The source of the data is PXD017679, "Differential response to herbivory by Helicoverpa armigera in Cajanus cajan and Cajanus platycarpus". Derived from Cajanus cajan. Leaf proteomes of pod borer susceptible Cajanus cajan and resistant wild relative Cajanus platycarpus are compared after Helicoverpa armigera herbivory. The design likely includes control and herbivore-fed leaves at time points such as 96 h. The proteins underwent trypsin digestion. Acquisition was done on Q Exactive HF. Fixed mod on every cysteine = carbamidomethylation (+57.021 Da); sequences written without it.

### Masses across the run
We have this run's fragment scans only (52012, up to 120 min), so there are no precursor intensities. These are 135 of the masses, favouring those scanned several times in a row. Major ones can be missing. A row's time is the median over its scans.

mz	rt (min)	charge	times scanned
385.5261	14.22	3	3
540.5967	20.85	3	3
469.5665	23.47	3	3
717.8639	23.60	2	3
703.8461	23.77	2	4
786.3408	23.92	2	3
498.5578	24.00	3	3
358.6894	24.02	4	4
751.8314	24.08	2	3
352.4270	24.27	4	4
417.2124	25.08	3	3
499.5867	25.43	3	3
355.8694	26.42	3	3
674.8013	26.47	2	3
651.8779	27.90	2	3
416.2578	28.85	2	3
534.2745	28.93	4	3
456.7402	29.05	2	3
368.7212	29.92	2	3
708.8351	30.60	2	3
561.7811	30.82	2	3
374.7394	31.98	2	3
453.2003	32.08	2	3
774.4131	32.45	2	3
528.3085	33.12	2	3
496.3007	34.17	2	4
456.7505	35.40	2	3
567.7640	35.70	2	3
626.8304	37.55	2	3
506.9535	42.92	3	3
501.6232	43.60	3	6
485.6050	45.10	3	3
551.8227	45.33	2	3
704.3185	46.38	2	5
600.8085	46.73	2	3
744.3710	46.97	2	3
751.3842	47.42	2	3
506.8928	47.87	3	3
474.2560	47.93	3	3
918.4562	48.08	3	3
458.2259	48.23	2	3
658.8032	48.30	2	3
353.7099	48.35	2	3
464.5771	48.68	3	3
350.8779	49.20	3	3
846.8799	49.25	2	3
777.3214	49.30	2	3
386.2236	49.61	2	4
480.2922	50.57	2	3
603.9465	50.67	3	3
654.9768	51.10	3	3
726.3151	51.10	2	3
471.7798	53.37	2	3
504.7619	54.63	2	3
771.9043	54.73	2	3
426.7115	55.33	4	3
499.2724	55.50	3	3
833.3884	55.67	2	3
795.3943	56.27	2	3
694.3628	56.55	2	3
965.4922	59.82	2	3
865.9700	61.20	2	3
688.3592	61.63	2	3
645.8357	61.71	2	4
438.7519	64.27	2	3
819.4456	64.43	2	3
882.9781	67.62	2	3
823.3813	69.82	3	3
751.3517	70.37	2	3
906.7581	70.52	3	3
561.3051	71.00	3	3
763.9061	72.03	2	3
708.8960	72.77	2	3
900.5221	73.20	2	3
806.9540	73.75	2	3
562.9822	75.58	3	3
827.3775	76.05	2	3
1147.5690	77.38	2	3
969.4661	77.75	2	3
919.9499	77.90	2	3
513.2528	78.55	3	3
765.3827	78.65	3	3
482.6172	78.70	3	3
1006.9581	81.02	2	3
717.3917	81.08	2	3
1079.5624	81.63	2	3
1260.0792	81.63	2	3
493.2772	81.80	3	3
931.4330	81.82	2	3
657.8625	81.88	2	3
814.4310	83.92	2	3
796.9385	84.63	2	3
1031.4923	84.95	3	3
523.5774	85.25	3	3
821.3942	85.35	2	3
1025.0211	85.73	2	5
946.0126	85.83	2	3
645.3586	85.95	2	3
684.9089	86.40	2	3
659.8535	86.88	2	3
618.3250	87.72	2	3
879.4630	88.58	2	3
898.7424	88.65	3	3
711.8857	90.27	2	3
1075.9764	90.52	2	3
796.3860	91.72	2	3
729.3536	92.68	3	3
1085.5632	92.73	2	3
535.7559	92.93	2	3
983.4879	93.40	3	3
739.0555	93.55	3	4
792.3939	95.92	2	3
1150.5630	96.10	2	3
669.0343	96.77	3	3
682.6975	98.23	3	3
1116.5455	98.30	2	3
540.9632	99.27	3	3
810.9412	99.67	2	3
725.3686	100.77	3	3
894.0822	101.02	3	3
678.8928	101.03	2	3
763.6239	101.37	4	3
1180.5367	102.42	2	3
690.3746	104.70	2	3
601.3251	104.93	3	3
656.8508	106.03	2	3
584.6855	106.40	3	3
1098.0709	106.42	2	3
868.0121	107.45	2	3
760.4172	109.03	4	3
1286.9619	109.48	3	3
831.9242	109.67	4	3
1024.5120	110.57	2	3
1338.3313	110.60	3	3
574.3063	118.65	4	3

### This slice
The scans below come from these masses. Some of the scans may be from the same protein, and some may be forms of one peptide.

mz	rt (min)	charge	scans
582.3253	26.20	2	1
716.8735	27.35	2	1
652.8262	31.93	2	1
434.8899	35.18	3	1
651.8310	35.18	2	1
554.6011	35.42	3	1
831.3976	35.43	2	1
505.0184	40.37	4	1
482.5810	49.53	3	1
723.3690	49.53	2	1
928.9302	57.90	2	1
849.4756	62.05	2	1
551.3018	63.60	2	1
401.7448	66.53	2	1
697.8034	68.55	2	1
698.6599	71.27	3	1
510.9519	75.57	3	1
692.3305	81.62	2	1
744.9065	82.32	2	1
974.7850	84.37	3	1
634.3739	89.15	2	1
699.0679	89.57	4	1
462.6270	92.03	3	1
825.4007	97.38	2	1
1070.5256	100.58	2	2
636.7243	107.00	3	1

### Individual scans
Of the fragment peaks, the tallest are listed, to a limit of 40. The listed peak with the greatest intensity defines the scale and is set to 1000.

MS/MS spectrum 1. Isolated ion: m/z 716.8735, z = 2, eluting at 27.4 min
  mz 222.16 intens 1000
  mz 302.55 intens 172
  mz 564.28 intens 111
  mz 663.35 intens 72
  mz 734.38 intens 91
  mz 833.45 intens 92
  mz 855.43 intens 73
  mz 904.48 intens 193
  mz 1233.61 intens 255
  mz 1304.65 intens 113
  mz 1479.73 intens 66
Fragment assignments: {"y6": 564.28, "y7 +V": 663.35, "y8 +A": 734.38, "y9 +V": 833.45, "y10 +A": 904.48, "y13 +AEE": 1233.61, "y14 +A": 1304.65}
Call: KAAEEAVAVGGSSTR
Reliability: firm
From: Glycosyltransferase (KK1_008060, A0A151U7S6)

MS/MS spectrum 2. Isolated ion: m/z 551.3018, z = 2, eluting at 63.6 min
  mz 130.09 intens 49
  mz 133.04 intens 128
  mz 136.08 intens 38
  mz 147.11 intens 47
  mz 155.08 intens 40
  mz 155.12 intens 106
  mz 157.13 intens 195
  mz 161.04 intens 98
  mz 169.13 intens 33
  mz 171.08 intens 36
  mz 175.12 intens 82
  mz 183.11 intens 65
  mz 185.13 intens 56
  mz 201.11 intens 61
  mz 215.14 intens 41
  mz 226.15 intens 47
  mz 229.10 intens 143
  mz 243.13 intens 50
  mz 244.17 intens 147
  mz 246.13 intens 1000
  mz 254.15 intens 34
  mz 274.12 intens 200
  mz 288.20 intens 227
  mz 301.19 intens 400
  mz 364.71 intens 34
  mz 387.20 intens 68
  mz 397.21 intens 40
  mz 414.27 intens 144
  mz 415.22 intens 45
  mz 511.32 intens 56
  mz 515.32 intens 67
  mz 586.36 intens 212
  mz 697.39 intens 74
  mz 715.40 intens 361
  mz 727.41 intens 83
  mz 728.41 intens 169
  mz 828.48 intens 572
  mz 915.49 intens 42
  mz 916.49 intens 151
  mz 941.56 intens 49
Fragment assignments: {"y1 +K": 147.11, "y2 +P": 244.17, "y3 +G": 301.19, "y4 +I": 414.27, "y5 +T": 515.32, "y6 +A": 586.36, "y7 +E": 715.40, "y8 +L": 828.48, "y9 +I": 941.56, "b2 +CI": 274.12, "b3 +L": 387.20, "y1-NH3": 130.09, "y2-H2O": 226.15, "y7-H2O": 697.39, "a1": 133.04, "a2": 246.13, "internal GP": 155.08, "internal TI": 215.14, "internal LE": 243.13, "internal LEAT": 415.22}
Call: CILEATIGPK
Reliability: firm
From: Glycosyltransferase (KK1_008060, A0A151U7S6)

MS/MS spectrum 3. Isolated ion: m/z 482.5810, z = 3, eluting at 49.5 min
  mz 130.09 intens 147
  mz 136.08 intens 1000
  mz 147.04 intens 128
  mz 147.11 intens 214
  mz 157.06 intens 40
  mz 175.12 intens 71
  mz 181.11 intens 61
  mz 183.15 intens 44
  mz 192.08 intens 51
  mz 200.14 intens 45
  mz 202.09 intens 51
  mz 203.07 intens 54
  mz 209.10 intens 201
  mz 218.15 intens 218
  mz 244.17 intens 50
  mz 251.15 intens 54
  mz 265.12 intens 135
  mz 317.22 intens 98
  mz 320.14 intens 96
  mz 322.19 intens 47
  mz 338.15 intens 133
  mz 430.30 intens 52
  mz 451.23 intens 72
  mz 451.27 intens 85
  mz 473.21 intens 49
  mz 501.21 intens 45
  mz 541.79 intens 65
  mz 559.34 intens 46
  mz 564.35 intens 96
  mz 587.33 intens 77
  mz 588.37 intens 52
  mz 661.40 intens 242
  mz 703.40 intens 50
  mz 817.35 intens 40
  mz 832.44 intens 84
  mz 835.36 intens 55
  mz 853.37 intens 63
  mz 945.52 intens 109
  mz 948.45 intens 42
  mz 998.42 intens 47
Fragment assignments: {"y1 +K": 147.11, "y2 +A": 218.15, "y3 +V": 317.22, "y4 +L": 430.30, "y6 +GT": 588.37, "y7 +D": 703.40, "y8 +E": 832.44, "y9 +L": 945.52, "y10++ +H": 541.79, "b4": 501.21, "y1-NH3": 130.09, "y2-H2O": 200.14, "b9-H2O": 998.42, "a2": 265.12, "a4": 473.21, "internal AH-CO": 181.11, "internal AH": 209.10, "internal HL": 251.15, "internal EAH-H2O": 320.14, "internal AHL": 322.19, "internal EAH": 338.15, "internal EAHL": 451.23, "immonium Y": 136.08}
Call: YEAHLEDGTLVAK
Reliability: firm
From: peptidylprolyl isomerase (KK1_022940, A0A151T0E7)

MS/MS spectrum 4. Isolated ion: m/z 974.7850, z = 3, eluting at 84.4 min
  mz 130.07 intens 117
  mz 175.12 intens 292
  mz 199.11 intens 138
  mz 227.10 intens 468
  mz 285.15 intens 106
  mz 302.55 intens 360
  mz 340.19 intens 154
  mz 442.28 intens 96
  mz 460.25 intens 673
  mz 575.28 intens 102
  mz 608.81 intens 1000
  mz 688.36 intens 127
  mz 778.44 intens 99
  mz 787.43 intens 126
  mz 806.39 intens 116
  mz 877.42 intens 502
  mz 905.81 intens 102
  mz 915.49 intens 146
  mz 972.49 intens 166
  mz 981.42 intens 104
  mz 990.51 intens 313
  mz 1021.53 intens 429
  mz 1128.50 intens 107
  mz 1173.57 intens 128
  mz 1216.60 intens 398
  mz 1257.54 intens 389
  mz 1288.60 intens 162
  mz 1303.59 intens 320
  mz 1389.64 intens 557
Fragment assignments: {"y1 +R": 175.12, "y4 +GLD": 460.25, "y5 +D": 575.28, "y6 +I": 688.36, "y7 +V": 787.43, "y8 +Q": 915.49, "y10 +EE": 1173.57, "y11 +D": 1288.60, "y12 +T": 1389.64, "b9": 981.42, "b10 +F": 1128.50, "b11 +E": 1257.54}
Call: KGHDDEGELFEFKTDEEQVIDGLDR at M+1
Reliability: firm
From: peptidylprolyl isomerase (KK1_022940, A0A151T0E7)

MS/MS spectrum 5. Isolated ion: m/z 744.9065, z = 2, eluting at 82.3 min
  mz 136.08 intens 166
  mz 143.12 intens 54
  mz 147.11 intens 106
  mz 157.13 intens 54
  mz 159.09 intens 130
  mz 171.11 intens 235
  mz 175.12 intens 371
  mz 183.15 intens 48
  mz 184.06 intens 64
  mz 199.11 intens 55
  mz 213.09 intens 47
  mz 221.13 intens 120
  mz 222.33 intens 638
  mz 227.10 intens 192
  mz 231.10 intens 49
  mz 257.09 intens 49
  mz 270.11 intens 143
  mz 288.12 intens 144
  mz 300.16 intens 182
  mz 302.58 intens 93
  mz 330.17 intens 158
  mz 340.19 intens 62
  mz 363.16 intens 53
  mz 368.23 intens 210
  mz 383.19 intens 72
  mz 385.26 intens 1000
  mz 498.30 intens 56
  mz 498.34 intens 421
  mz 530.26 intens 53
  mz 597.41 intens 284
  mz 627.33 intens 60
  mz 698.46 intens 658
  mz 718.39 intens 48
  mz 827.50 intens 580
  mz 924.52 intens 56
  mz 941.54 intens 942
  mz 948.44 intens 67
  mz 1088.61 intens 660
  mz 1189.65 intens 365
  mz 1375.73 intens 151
Fragment assignments: {"y1 +R": 175.12, "y3 +PL": 385.26, "y4 +I": 498.34, "y5 +V": 597.41, "y6 +T": 698.46, "y7 +E": 827.50, "y8 +N": 941.54, "y9 +F": 1088.61, "y10 +T": 1189.65, "y12 +GE": 1375.73, "b2 +LG": 171.11, "b3 +E": 300.16, "y3-NH3": 368.23, "y8-NH3": 924.52, "b4-H2O": 383.19, "b5-H2O": 530.26, "a2": 143.12, "internal ET-H2O": 213.09, "internal ET": 231.10, "internal GET-H2O": 270.11, "internal GET": 288.12, "internal ETV": 330.17, "internal TFN": 363.16}
Call: LGETFNETVIPLR
Reliability: firm
From: Splicing factor 3B subunit 3 (KK1_008154, A0A151U7X7)

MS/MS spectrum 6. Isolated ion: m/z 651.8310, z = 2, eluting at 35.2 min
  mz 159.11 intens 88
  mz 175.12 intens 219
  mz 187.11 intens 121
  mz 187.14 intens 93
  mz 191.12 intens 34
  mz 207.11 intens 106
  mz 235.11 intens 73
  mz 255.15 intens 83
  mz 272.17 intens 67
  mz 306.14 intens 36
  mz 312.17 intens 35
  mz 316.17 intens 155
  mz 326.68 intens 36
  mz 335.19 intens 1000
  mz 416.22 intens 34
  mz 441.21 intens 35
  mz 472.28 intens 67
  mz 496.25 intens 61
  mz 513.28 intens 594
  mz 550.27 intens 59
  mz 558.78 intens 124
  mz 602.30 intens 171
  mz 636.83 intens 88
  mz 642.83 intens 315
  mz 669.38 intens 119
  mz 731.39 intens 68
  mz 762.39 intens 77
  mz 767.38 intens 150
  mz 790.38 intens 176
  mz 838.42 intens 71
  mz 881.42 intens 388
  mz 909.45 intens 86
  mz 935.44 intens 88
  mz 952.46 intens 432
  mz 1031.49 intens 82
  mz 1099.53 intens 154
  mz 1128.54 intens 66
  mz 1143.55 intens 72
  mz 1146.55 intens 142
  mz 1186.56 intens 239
Fragment assignments: {"y1 +R": 175.12, "y2 +P": 272.17, "y4 +SG": 416.22, "y5 +P": 513.28, "y6 +R": 669.38, "y6++": 335.19, "y10++": 558.78, "y11++ +S": 602.30, "b2 +VS": 187.11, "b7": 790.38, "b10 +PSG": 1031.49, "b11 +P": 1128.54, "y2-NH3": 255.15, "y3-NH3": 312.17, "y5-NH3": 496.25, "y6-NH3++": 326.68, "y7-NH3": 767.38, "y8-NH3": 881.42, "y8-NH3++": 441.21, "y9-NH3": 952.46, "y10-NH3": 1099.53, "y10-NH3++": 550.27, "y11-NH3": 1186.56, "b3-H2O": 316.17, "a2": 159.11, "a7": 762.39, "p-H2O++": 642.83, "internal SF-CO": 207.11, "internal SF": 235.11, "internal SFA": 306.14}
Call: VSFANDRPSGPR
Reliability: firm
From: RRM domain-containing protein (KK1_003269, A0A151SQC7)

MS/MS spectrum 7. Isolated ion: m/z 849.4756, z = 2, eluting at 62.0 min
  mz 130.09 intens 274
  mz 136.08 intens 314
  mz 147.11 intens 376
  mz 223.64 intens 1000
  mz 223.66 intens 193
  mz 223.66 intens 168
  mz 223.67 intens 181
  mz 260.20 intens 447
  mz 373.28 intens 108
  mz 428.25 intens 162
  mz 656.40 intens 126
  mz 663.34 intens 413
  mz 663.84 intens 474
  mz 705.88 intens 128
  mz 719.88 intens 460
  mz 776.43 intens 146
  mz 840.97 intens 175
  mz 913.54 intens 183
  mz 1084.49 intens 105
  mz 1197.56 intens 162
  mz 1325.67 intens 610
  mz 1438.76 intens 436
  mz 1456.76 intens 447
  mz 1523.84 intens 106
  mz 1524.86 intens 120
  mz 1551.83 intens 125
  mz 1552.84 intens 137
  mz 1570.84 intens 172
Fragment assignments: {"y1 +K": 147.11, "y2 +L": 260.20, "y3 +I": 373.28, "y6 +PGE": 656.40, "y8 +RT": 913.54, "y13": 1456.76, "b4": 428.25, "b12": 1325.67, "b12++": 663.34, "b13 +I": 1438.76, "b13++": 719.88, "b14 +L": 1551.83, "b14++": 776.43, "y1-NH3": 130.09, "y14-NH3": 1552.84, "a14": 1523.84, "p-NH3++": 840.97, "b12++ 13C": 663.84}
Call: KIADELDRTPGEILK
Reliability: firm
From: Splicing factor 3B subunit 3 (KK1_008154, A0A151U7X7)

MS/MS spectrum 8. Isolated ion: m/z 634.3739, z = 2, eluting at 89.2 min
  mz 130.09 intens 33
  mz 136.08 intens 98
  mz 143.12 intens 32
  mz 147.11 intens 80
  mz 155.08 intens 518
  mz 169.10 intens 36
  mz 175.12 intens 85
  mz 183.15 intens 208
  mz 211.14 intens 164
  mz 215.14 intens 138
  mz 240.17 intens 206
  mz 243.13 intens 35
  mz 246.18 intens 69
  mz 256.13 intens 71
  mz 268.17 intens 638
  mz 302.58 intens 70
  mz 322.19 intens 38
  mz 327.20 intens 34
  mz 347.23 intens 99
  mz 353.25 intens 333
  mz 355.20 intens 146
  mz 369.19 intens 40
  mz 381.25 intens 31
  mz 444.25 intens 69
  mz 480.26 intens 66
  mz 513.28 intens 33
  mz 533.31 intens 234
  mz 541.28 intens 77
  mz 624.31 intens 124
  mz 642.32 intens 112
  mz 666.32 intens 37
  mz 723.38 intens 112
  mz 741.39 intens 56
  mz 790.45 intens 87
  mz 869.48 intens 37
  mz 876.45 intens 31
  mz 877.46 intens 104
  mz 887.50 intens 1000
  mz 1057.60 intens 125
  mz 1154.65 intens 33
Fragment assignments: {"y1 +K": 147.11, "y2 +V": 246.18, "y3 +T": 347.23, "y4 +W": 533.31, "y7 +SAV": 790.45, "y8 +P": 887.50, "y8++": 444.25, "y10 +GI": 1057.60, "y11 +P": 1154.65, "b2 +LP": 211.14, "b3 +G": 268.17, "b4 +I": 381.25, "y1-NH3": 130.09, "y8-H2O": 869.48, "a2": 183.15, "a3": 240.17, "a4": 353.25, "internal PG": 155.08, "internal PSA": 256.13, "internal GIPS": 355.20, "internal PSAVW": 541.28, "internal PSAVWT": 642.32}
Call: LPGIPSAVWTVK
Reliability: firm
From: Splicing factor 3B subunit 3 (KK1_008154, A0A151U7X7)

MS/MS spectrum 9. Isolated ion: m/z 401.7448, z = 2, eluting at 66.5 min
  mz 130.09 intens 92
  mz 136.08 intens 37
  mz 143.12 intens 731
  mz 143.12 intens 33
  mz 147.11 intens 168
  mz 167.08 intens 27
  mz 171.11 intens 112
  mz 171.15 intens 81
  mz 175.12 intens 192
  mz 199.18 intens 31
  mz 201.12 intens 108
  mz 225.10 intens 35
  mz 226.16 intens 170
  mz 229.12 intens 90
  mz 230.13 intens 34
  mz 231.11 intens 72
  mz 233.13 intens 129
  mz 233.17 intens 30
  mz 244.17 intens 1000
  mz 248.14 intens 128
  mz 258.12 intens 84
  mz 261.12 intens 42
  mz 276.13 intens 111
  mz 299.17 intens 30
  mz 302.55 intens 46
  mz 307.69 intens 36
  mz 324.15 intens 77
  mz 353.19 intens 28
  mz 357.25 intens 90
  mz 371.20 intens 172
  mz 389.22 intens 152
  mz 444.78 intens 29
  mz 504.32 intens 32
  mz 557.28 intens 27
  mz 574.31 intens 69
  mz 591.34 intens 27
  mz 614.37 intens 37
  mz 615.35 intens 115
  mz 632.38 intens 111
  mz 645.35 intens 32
Fragment assignments: {"y1 +K": 147.11, "y2 +P": 244.17, "y3 +L": 357.25, "y4 +F": 504.32, "y5 +Q": 632.38, "b2 +GL": 171.11, "b3 +Q": 299.17, "y1-NH3": 130.09, "y2-H2O": 226.16, "y5-NH3": 615.35, "a2": 143.12, "internal QF-CO": 248.14, "internal QF": 276.13, "internal LQF": 389.22}
Call: GLQFLPK
Reliability: firm
From: Splicing factor 3B subunit 3 (KK1_008154, A0A151U7X7)

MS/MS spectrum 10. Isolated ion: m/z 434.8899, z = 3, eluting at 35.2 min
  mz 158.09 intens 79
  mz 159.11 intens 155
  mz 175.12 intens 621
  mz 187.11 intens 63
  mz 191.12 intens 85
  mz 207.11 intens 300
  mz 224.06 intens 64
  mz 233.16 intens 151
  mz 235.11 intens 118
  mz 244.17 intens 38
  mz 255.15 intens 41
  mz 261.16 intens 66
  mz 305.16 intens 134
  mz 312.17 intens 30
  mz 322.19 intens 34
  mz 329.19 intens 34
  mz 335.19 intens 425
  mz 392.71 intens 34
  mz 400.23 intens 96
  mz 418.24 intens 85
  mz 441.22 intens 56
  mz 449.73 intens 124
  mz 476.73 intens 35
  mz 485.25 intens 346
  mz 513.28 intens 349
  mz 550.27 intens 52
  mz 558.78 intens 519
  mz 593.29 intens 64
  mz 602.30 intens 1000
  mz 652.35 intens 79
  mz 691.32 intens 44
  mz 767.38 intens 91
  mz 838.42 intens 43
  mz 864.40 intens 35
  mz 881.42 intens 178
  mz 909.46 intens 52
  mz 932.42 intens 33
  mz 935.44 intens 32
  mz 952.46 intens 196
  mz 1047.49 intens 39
The same neutral mass as scan 6, in a different charge state and at about the same time. Recurring here: that scan's b2, y1, y5, y6++, y10++ and y11++.
Fragment assignments: {"y1 +R": 175.12, "y3 +GP": 329.19, "y5 +PS": 513.28, "y6++ +R": 335.19, "y7++ +D": 392.71, "y8++ +N": 449.73, "y9++ +A": 485.25, "y10++ +F": 558.78, "y11++ +S": 602.30, "b2 +VS": 187.11, "y1-NH3": 158.09, "y2-NH3": 255.15, "y3-NH3": 312.17, "y6-NH3": 652.35, "y7-NH3": 767.38, "y8-NH3": 881.42, "y8-NH3++": 441.22, "y9-NH3": 952.46, "y9-NH3++": 476.73, "y10-NH3++": 550.27, "y11-H2O++": 593.29, "a2": 159.11, "internal SF-CO": 207.11, "internal SF": 235.11}
Call: VSFANDRPSGPR
Reliability: firm
From: RRM domain-containing protein (KK1_003269, A0A151SQC7)

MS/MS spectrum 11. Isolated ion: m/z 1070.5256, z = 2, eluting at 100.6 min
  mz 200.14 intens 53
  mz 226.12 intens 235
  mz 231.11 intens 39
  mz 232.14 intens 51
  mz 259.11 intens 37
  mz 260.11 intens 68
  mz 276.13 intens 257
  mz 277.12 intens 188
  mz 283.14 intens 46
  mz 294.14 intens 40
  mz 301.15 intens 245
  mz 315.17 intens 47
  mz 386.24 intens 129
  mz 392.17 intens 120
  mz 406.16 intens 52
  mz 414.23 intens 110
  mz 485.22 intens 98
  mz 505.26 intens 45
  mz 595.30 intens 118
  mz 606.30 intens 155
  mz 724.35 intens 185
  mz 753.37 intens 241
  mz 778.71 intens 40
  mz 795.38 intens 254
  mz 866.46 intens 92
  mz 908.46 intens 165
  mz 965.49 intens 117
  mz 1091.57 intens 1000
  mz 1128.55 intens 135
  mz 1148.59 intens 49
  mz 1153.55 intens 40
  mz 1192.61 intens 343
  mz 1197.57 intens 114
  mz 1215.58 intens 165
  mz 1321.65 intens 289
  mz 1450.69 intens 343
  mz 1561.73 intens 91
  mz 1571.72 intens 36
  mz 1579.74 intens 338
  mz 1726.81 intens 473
Fragment assignments: {"y2 +GR": 232.14, "y3 +C": 392.17, "y4 +L": 505.26, "y5 +T": 606.30, "y6 +F": 753.37, "y7 +I": 866.46, "y9 +PQ": 1091.57, "y10 +T": 1192.61, "y11 +E": 1321.65, "y12 +E": 1450.69, "y13 +E": 1579.74, "y14 +F": 1726.81, "b3 +VSN": 301.15, "b4 +I": 414.23, "y13-H2O": 1561.73, "b3-H2O": 283.14, "a4": 386.24, "internal PQ": 226.12, "internal FE-H2O": 259.11, "internal FE": 277.12, "internal SNI": 315.17, "internal FEE": 406.16}
Call: VSNIFEEETPQIFTLCGR
Reliability: firm
From: Splicing factor 3B subunit 3 (KK1_008154, A0A151U7X7)

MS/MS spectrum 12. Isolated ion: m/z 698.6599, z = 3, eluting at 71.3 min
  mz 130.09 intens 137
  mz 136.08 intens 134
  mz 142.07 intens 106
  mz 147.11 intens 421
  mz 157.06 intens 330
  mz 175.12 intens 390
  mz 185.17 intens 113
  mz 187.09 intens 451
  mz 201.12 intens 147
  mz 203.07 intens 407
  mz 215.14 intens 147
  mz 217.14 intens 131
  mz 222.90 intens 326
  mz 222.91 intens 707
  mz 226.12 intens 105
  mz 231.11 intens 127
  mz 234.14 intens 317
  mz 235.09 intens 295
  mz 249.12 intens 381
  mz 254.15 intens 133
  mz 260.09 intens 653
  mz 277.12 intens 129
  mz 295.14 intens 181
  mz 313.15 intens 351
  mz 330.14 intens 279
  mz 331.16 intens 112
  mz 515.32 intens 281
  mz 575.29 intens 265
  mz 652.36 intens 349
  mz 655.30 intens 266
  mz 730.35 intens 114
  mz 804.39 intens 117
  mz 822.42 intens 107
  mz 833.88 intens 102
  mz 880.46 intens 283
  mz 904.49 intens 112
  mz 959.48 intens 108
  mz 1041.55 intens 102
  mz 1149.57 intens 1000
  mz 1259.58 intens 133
Fragment assignments: {"y1 +K": 147.11, "y2 +S": 234.14, "y5 +PAL": 515.32, "y7 +FC": 822.42, "y8 +H": 959.48, "y11 +NEG": 1259.58, "y13++ +TV": 730.35, "b2 +SD": 203.07, "b3 +G": 260.09, "y1-NH3": 130.09, "y4-NH3++": 201.12}
Call: SDGVEFTVNEGHFCPALSK
Reliability: firm
From: peptidylprolyl isomerase (KK1_022940, A0A151T0E7)

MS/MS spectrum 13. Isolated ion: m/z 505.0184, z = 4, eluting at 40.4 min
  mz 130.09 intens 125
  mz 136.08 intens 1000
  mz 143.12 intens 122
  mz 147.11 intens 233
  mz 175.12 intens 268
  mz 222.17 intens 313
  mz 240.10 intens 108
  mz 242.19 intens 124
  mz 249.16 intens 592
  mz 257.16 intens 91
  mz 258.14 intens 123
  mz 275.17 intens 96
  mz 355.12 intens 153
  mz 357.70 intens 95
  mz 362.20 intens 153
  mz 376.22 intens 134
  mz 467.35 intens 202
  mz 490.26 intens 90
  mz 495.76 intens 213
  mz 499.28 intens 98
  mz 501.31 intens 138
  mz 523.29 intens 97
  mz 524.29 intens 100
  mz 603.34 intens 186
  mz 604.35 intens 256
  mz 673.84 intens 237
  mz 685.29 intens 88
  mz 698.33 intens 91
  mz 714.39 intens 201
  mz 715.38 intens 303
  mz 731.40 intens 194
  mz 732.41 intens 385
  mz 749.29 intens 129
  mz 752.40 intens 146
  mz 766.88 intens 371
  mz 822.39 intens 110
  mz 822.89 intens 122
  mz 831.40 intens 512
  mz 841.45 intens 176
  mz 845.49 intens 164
Fragment assignments: {"y1 +R": 175.12, "y5": 501.31, "y8 +PNE": 841.45, "y9++ +R": 499.28, "y12++ +GYE": 673.84, "y14++ +GE": 766.88, "y15++ +E": 831.40, "y2-NH3": 257.16, "immonium Y": 136.08}
Call: ILKEGEGYERPNEGAVVR at M+1
Reliability: good
From: peptidylprolyl isomerase (KK1_022940, A0A151T0E7)

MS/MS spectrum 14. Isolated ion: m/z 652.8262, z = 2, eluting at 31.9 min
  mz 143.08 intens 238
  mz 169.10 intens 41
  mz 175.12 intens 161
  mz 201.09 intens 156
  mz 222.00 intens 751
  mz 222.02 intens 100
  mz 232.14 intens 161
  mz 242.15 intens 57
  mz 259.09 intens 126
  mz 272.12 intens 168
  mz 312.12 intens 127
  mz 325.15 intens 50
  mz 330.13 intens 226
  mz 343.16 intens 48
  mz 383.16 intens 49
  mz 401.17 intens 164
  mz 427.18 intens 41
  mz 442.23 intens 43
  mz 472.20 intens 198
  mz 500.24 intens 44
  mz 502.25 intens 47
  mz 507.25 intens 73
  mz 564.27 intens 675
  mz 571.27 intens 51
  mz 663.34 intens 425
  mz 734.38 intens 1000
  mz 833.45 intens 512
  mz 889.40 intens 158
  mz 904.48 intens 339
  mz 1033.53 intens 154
Against scan 1, the neutral mass is about 128.09 Da lighter. Shared peaks include that scan's y6, y7, y8, y9 and y10.
Fragment assignments: {"y1 +R": 175.12, "y5": 507.25, "y6 +G": 564.27, "y7 +V": 663.34, "y8 +A": 734.38, "y9 +V": 833.45, "y10 +A": 904.48, "y11 +E": 1033.53, "b2 +AA": 143.08, "b3 +E": 272.12, "b4 +E": 401.17, "b5 +A": 472.20, "b6 +V": 571.27, "b4-H2O": 383.16, "internal AE": 201.09, "internal AVA": 242.15, "internal EE": 259.09, "internal AEE-H2O": 312.12, "internal AEE": 330.13}
Call: AAEEAVAVGGSSTR
Reliability: firm
From: Glycosyltransferase (KK1_008060, A0A151U7S6)

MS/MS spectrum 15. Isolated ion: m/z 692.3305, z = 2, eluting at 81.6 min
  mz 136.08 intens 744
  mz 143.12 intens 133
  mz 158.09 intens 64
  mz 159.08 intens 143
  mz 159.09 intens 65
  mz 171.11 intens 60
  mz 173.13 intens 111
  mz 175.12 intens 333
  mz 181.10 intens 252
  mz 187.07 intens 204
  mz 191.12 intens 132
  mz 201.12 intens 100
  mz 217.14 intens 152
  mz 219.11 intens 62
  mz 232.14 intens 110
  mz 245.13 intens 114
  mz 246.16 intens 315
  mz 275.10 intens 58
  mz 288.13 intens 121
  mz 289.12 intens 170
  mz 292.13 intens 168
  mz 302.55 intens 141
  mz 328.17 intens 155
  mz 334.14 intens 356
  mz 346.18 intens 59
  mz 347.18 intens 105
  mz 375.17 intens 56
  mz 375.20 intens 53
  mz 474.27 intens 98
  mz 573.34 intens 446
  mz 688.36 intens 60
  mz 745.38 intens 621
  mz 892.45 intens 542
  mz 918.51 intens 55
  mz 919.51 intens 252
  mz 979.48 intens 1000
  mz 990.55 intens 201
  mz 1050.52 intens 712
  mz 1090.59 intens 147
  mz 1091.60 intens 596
Fragment assignments: {"y1 +R": 175.12, "y2 +A": 246.16, "y3 +E": 375.20, "y4 +V": 474.27, "y5 +V": 573.34, "y6 +D": 688.36, "y7 +G": 745.38, "y8 +F": 892.45, "y9 +S": 979.48, "y10 +A": 1050.52, "b2 +DA": 187.07, "b3 +F": 334.14, "y1-NH3": 158.09, "a2": 159.08, "internal AF-CO": 191.12, "internal AF": 219.11, "internal SFG": 292.13}
Call: DAFASFGDVVEAR
Reliability: firm
From: RRM domain-containing protein (KK1_003269, A0A151SQC7)

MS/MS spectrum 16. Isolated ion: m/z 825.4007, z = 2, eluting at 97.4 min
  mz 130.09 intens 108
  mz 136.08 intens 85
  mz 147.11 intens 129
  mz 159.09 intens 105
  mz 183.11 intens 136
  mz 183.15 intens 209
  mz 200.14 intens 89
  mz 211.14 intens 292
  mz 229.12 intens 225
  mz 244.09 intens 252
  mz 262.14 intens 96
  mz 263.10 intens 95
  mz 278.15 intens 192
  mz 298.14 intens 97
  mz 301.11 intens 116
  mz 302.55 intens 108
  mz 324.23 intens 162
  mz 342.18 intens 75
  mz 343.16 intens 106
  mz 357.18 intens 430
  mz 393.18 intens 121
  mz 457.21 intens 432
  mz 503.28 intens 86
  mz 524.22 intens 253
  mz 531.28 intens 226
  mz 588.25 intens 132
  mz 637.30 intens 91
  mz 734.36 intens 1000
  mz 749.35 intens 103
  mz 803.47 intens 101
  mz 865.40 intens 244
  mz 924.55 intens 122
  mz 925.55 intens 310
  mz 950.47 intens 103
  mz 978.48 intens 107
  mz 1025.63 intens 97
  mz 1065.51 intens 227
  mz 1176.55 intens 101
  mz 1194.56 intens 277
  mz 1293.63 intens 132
Fragment assignments: {"y1 +K": 147.11, "y2 +M": 278.15, "y3 +D": 393.18, "y4 +M": 524.22, "y5 +I": 637.30, "y6 +P": 734.36, "y7 +M": 865.40, "y8 +L": 978.48, "y9 +S": 1065.51, "y10 +E": 1194.56, "y11 +V": 1293.63, "b2 +ID": 229.12, "b3 +Q": 357.18, "y1-NH3": 130.09, "y10-H2O": 1176.55, "internal PI-CO": 183.15, "internal PI": 211.14, "internal DQ": 244.09, "internal LMP": 342.18, "internal DQV": 343.16, "internal PIMD": 457.21, "internal PIMDM": 588.25}
Call: IDQVESLMPIMDMK
Reliability: firm
From: Splicing factor 3B subunit 3 (KK1_008154, A0A151U7X7)

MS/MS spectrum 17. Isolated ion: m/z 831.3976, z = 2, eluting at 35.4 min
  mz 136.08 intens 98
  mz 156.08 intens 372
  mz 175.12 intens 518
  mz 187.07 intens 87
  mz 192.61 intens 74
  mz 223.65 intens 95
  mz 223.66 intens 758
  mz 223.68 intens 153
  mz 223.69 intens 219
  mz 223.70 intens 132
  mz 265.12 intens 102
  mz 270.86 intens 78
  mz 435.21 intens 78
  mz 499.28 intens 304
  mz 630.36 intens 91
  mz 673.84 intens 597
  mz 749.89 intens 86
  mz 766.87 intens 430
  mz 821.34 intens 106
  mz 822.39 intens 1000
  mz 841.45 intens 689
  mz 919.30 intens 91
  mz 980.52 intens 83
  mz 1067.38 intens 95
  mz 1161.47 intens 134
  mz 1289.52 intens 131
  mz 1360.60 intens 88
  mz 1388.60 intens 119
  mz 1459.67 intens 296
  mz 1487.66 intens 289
Fragment assignments: {"y1 +R": 175.12, "y6": 630.36, "y8 +PN": 841.45, "y9++ +R": 499.28, "y12++ +GYE": 673.84, "y14++ +GE": 766.87, "b2 +EG": 187.07, "b7": 821.34, "b10 +PNE": 1161.47, "b12 +GA": 1289.52, "b13 +V": 1388.60, "b14 +V": 1487.66, "y9-NH3": 980.52, "a13": 1360.60, "a14": 1459.67, "p-H2O++": 822.39, "immonium Y": 136.08}
Call: EGEGYERPNEGAVVR
Reliability: firm
From: peptidylprolyl isomerase (KK1_022940, A0A151T0E7)

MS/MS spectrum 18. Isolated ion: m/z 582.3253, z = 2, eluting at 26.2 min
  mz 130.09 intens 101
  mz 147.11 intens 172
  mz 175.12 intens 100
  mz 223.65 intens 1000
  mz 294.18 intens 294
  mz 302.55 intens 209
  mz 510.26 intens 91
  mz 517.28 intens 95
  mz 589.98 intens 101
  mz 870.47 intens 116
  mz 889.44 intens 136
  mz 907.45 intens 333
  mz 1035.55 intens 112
Fragment assignments: {"y1 +K": 147.11, "y2 +F": 294.18, "y8": 907.45, "y9 +K": 1035.55, "b8": 870.47, "y1-NH3": 130.09, "y8-H2O": 889.44}
Call: KKEEGNALFK
Reliability: good
From: peptidylprolyl isomerase (KK1_022940, A0A151T0E7)

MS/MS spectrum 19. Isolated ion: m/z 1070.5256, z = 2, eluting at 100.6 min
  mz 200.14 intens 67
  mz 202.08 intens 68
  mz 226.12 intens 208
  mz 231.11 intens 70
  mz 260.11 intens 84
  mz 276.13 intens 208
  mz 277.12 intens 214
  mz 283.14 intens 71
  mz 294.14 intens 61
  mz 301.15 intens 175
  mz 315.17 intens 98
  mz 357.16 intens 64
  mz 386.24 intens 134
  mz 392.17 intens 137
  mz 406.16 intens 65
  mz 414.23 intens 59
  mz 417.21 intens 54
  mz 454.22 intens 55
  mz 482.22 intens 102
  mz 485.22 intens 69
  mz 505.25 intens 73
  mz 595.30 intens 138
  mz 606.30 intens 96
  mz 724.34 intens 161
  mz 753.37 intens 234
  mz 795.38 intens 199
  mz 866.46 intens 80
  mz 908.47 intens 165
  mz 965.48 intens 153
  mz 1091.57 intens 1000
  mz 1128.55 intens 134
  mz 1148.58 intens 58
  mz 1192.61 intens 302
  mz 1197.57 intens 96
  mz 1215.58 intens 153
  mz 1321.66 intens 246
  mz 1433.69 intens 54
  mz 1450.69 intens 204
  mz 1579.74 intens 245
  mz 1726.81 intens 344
Same precursor as scan 11 and at about the same time. Recurring here: scan 11's y6, y7, y9, y10, y11, y12, y13 and y14.
Fragment assignments: {"y3 +CGR": 392.17, "y4 +L": 505.25, "y5 +T": 606.30, "y6 +F": 753.37, "y7 +I": 866.46, "y9 +PQ": 1091.57, "y10 +T": 1192.61, "y11 +E": 1321.66, "y12 +E": 1450.69, "y13 +E": 1579.74, "y14 +F": 1726.81, "b3 +VSN": 301.15, "b4 +I": 414.23, "b3-H2O": 283.14, "a4": 386.24, "internal SN": 202.08, "internal PQ": 226.12, "internal FE": 277.12, "internal SNI": 315.17, "internal FEE": 406.16}
Call: VSNIFEEETPQIFTLCGR
Reliability: firm
From: Splicing factor 3B subunit 3 (KK1_008154, A0A151U7X7)

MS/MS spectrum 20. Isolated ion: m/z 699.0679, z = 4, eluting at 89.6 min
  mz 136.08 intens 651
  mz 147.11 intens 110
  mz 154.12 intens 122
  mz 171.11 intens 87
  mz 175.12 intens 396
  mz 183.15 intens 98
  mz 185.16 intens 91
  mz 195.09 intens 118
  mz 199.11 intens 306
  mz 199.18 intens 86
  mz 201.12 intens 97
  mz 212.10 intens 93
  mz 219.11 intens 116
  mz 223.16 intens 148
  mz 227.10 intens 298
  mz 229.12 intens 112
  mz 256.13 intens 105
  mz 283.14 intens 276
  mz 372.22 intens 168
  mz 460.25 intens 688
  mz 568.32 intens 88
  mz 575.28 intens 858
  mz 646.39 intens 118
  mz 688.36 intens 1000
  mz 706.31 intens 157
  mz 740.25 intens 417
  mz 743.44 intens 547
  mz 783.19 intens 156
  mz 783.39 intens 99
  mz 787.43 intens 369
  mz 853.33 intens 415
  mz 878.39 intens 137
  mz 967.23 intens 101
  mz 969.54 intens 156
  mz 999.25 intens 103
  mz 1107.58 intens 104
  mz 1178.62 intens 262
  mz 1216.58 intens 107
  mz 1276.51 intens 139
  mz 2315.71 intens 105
Fragment assignments: {"y1 +R": 175.12, "y4 +GLD": 460.25, "y5 +D": 575.28, "y6 +I": 688.36, "y7 +V": 787.43, "b2 +GH": 195.09, "b7": 740.25, "b8 +L": 853.33, "b11 +FEF": 1276.51, "internal GL": 171.11, "internal ID-CO": 201.12, "internal ID": 229.12}
Call: GHDDEGELFEFKTDEEQVIDGLDR
Reliability: good
From: peptidylprolyl isomerase (KK1_022940, A0A151T0E7)

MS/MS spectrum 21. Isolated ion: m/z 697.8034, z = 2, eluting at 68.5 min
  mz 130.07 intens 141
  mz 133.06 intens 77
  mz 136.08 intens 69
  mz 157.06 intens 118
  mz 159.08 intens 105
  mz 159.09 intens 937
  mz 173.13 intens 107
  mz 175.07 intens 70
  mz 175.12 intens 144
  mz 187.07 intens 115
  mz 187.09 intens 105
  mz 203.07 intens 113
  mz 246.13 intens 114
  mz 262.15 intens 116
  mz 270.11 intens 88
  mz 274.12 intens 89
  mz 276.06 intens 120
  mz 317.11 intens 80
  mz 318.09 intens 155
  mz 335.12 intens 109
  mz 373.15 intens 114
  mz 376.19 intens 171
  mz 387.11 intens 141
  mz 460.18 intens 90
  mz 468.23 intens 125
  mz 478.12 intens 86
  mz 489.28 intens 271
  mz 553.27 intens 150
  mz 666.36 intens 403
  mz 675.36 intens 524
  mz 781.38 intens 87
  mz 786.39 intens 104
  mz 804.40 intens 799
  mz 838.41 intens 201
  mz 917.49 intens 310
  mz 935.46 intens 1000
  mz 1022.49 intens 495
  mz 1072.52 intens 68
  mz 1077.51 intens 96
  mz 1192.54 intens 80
Fragment assignments: {"y1 +R": 175.12, "y2 +S": 262.15, "y3 +N": 376.19, "y4 +L": 489.28, "y5 +W": 675.36, "y6 +E": 804.40, "y7 +I": 917.49, "y8 +C": 1077.51, "y9 +D": 1192.54, "b2 +SD": 203.07, "b3 +D": 318.09, "b4 +C": 478.12, "y6-H2O": 786.39, "a2": 175.07, "internal CI-CO": 246.13, "internal CI": 274.12, "internal DC": 276.06, "immonium W": 159.09}
Call: SDDCIEWLNSR
Reliability: firm
From: Glycosyltransferase (KK1_008060, A0A151U7S6)
Likely also present: DAWSPGDLGYGTR/2 at m/z 697.82, with b2 187.07, b3 373.15, b4 460.18, y5 553.27, y6 666.36, y7 781.38, y8 838.41, y9 935.46, y10 1022.49

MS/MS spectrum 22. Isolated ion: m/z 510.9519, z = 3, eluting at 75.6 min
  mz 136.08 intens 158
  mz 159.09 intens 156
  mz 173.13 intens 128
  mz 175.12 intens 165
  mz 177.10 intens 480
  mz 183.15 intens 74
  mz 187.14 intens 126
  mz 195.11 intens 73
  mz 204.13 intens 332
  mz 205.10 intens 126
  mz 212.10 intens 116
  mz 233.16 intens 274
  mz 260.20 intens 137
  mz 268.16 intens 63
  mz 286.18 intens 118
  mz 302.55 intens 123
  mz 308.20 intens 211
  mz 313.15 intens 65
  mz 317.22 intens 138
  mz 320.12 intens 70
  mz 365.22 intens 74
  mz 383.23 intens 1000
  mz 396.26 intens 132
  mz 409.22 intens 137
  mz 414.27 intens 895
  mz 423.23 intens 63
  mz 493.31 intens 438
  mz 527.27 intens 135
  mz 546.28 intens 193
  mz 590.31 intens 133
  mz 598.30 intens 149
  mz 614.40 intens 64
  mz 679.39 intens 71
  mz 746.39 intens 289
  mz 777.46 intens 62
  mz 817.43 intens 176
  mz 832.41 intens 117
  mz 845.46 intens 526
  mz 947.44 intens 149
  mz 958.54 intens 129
Fragment assignments: {"y1 +R": 175.12, "y3 +AY": 409.22, "y4 +H": 546.28, "y6 +SI": 746.39, "y7 +V": 845.46, "y7++": 423.23, "y8 +I": 958.54, "a2": 233.16, "internal PNT": 313.15, "immonium Y": 136.08}
Call: LFPNTIVSIHAYR
Reliability: firm
From: Splicing factor 3B subunit 3 (KK1_008154, A0A151U7X7)

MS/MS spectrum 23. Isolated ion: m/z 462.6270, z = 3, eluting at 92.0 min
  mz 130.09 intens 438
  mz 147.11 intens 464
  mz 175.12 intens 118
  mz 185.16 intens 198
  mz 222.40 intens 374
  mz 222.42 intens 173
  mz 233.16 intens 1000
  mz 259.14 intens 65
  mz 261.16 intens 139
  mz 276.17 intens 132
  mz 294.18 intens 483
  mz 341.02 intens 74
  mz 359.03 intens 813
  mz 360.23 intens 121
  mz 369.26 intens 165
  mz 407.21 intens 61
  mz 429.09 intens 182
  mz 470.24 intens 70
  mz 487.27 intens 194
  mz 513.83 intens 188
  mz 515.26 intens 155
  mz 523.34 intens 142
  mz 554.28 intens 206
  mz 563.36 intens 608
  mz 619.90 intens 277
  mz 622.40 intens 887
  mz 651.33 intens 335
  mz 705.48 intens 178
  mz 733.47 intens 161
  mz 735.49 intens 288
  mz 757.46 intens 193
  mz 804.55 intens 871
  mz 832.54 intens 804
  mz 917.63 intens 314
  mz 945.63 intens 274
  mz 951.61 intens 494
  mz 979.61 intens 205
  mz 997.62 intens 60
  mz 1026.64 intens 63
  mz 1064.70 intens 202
Fragment assignments: {"y1 +K": 147.11, "y2 +F": 294.18, "y7": 757.46, "y9 +IR": 1026.64, "y9++": 513.83, "y10++ +V": 563.36, "y11++ +L": 619.90, "b2 +FL": 261.16, "b3 +V": 360.23, "b9": 979.61, "y1-NH3": 130.09, "y2-H2O": 276.17, "a2": 233.16, "a9": 951.61, "internal VIR": 369.26}
Call: FLVIRPVGPLFK
Reliability: firm
From: Glycosyltransferase (KK1_008060, A0A151U7S6)

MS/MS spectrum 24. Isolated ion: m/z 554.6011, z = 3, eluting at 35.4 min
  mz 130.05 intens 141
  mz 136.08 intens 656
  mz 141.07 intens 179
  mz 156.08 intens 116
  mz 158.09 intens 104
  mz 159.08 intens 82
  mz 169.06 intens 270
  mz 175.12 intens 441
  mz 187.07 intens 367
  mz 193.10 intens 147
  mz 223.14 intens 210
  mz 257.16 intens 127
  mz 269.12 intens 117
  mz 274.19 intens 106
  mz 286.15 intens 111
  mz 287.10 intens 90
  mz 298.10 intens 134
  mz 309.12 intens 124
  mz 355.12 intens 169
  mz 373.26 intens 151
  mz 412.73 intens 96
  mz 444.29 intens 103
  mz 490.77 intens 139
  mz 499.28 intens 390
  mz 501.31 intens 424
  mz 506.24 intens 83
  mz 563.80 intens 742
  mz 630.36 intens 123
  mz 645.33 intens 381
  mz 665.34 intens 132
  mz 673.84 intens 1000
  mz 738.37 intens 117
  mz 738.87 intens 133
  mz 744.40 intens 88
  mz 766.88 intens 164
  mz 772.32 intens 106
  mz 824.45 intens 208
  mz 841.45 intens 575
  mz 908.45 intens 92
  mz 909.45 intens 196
Same neutral mass as scan 17, in a different charge state and at about the same time. The peaks in common include scan 17's b2, y1, y6, y8, y9++, y12++ and y14++.
Fragment assignments: {"y1 +R": 175.12, "y2 +V": 274.19, "y3 +V": 373.26, "y4 +A": 444.29, "y5 +G": 501.31, "y6 +E": 630.36, "y7 +N": 744.40, "y8 +P": 841.45, "y9++ +R": 499.28, "y10++ +E": 563.80, "y11++ +Y": 645.33, "y12++ +G": 673.84, "y13++ +E": 738.37, "y14++ +G": 766.88, "b2 +EG": 187.07, "y1-NH3": 158.09, "y2-NH3": 257.16, "y9-NH3++": 490.77, "y12-NH3++": 665.34, "b2-H2O": 169.06, "b3-H2O": 298.10, "b4-H2O": 355.12, "a2": 159.08, "internal ER": 286.15, "internal GYER": 506.24, "immonium Y": 136.08, "y13++ 13C": 738.87}
Call: EGEGYERPNEGAVVR
Reliability: firm
From: peptidylprolyl isomerase (KK1_022940, A0A151T0E7)

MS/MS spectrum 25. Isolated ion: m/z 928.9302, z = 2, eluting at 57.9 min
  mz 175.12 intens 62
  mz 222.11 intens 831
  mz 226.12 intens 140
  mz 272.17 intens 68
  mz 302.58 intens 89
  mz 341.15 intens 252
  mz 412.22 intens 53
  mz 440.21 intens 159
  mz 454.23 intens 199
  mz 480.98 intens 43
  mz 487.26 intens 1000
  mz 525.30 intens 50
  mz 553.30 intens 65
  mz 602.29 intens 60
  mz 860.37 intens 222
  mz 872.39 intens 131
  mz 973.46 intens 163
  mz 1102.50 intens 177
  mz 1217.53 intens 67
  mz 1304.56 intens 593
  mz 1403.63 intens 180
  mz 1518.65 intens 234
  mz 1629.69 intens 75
Fragment assignments: {"y1 +R": 175.12, "y5": 487.26, "y6 +D": 602.29, "y8 +EE": 860.37, "y9 +I": 973.46, "y10 +E": 1102.50, "y11 +D": 1217.53, "y12 +S": 1304.56, "y13 +V": 1403.63, "y14 +D": 1518.65, "y16++ +PQ": 872.39, "b4": 454.23, "b5 +V": 553.30, "y15-NH3": 1629.69, "a5": 525.30, "internal PQ": 226.12, "internal PQD": 341.15, "internal PQDV": 440.21}
Call: LPQDVSDEIEEDPTGGR
Reliability: firm
From: Splicing factor 3B subunit 3 (KK1_008154, A0A151U7X7)

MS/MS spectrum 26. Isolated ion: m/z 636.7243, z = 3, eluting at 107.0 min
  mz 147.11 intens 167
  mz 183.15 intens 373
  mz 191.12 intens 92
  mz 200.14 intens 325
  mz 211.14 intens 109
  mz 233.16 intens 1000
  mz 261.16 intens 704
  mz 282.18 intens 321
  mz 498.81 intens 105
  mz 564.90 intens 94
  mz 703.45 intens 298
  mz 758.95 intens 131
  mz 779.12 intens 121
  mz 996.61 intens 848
Fragment assignments: {"y1 +K": 147.11, "y9": 996.61, "y9++": 498.81, "y13++": 703.45, "b2 +FL": 261.16, "y2-H2O": 200.14, "y14-H2O++": 758.95, "a2": 233.16, "internal PL-CO": 183.15, "internal PL": 211.14, "internal PLA": 282.18}
Call: FLIEPLAKPQLVDLLAK
Reliability: good
From: RNA-binding protein Musashi isogeny Rbp6 (KK1_009814, A0A151TUC4)

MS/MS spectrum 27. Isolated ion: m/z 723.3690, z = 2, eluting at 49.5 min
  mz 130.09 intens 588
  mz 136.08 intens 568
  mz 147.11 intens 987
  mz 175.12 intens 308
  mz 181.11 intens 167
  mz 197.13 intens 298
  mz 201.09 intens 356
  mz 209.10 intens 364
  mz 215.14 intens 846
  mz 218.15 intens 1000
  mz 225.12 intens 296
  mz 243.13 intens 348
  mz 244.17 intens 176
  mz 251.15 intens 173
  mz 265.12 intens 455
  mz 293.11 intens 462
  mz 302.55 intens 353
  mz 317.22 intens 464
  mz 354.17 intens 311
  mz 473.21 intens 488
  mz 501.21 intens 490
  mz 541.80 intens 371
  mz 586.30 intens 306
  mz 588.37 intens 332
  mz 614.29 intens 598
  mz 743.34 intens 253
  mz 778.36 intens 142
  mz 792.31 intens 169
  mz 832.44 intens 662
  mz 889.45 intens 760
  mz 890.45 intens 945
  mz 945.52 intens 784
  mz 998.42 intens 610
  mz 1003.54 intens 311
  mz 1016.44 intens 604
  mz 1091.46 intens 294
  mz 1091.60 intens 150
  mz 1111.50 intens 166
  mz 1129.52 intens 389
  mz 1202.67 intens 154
The same neutral mass as scan 3, in a different charge state and at about the same time. The peaks in common include scan 3's b4, y1, y2, y3, y6, y8, y9 and y10++.
Fragment assignments: {"y1 +K": 147.11, "y2 +A": 218.15, "y3 +V": 317.22, "y6 +GTL": 588.37, "y8 +ED": 832.44, "y9 +L": 945.52, "y10++ +H": 541.80, "b2 +YE": 293.11, "b4 +AH": 501.21, "b5 +L": 614.29, "b6 +E": 743.34, "b9 +DGT": 1016.44, "b10 +L": 1129.52, "y1-NH3": 130.09, "b9-H2O": 998.42, "b10-H2O": 1111.50, "a2": 265.12, "a4": 473.21, "a5": 586.30, "internal AH-CO": 181.11, "internal TL-H2O": 197.13, "internal EA": 201.09, "internal AH": 209.10, "internal TL": 215.14, "internal LE-H2O": 225.12, "internal LE": 243.13, "internal HL": 251.15, "immonium Y": 136.08}
Call: YEAHLEDGTLVAK
Reliability: firm
From: peptidylprolyl isomerase (KK1_022940, A0A151T0E7)

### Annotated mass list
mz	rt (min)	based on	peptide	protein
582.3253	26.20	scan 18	KKEEGNALFK	peptidylprolyl isomerase (A0A151T0E7)
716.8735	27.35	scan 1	KAAEEAVAVGGSSTR	Glycosyltransferase (A0A151U7S6)
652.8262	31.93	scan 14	AAEEAVAVGGSSTR	Glycosyltransferase (A0A151U7S6)
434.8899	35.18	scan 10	VSFANDRPSGPR	RRM domain-containing protein (A0A151SQC7)
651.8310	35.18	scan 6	VSFANDRPSGPR	RRM domain-containing protein (A0A151SQC7)
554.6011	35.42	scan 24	EGEGYERPNEGAVVR	peptidylprolyl isomerase (A0A151T0E7)
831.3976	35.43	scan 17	EGEGYERPNEGAVVR	peptidylprolyl isomerase (A0A151T0E7)
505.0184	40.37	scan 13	ILKEGEGYERPNEGAVVR at M+1	peptidylprolyl isomerase (A0A151T0E7)
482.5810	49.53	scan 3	YEAHLEDGTLVAK	peptidylprolyl isomerase (A0A151T0E7)
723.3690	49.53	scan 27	YEAHLEDGTLVAK	peptidylprolyl isomerase (A0A151T0E7)
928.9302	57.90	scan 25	LPQDVSDEIEEDPTGGR	Splicing factor 3B subunit 3 (A0A151U7X7)
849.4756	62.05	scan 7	KIADELDRTPGEILK	Splicing factor 3B subunit 3 (A0A151U7X7)
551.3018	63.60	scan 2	CILEATIGPK	Glycosyltransferase (A0A151U7S6)
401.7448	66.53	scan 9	GLQFLPK	Splicing factor 3B subunit 3 (A0A151U7X7)
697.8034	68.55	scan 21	SDDCIEWLNSR	Glycosyltransferase (A0A151U7S6)
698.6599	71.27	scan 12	SDGVEFTVNEGHFCPALSK	peptidylprolyl isomerase (A0A151T0E7)
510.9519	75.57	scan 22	LFPNTIVSIHAYR	Splicing factor 3B subunit 3 (A0A151U7X7)
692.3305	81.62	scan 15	DAFASFGDVVEAR	RRM domain-containing protein (A0A151SQC7)
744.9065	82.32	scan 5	LGETFNETVIPLR	Splicing factor 3B subunit 3 (A0A151U7X7)
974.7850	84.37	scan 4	KGHDDEGELFEFKTDEEQVIDGLDR at M+1	peptidylprolyl isomerase (A0A151T0E7)
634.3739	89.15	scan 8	LPGIPSAVWTVK	Splicing factor 3B subunit 3 (A0A151U7X7)
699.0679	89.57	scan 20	GHDDEGELFEFKTDEEQVIDGLDR	peptidylprolyl isomerase (A0A151T0E7)
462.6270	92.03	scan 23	FLVIRPVGPLFK	Glycosyltransferase (A0A151U7S6)
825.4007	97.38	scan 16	IDQVESLMPIMDMK	Splicing factor 3B subunit 3 (A0A151U7X7)
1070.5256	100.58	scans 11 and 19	VSNIFEEETPQIFTLCGR	Splicing factor 3B subunit 3 (A0A151U7X7)
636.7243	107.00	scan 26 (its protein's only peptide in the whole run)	FLIEPLAKPQLVDLLAK	RNA-binding protein Musashi isogeny Rbp6 (A0A151TUC4) (rests on one peptide)

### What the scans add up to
- Scans 1, 2, 14, 21 and 23: 5 peptides of Glycosyltransferase (KK1_008060, A0A151U7S6). These scans cover residues 183-194, 211-221, 369-378 and 391-405 of its 422 residues.
- Scans 3, 4, 12, 13, 17, 18, 20, 24 and 27: 7 peptides of peptidylprolyl isomerase (KK1_022940, A0A151T0E7). These scans cover residues 183-214, 280-297, 313-337 and 406-415 of its 576 residues.
- Scans 5, 7, 8, 9, 11, 16, 19, 22 and 25: 8 peptides of Splicing factor 3B subunit 3 (KK1_008154, A0A151U7X7). These scans cover residues 265-296, 319-330, 557-569, 697-703, 771-783, 844-860 and 978-992 of its 1002 residues.
- Scans 6, 10 and 15: 2 peptides of RRM domain-containing protein (KK1_003269, A0A151SQC7). These scans cover residues 54-66 and 109-120 of its 147 residues.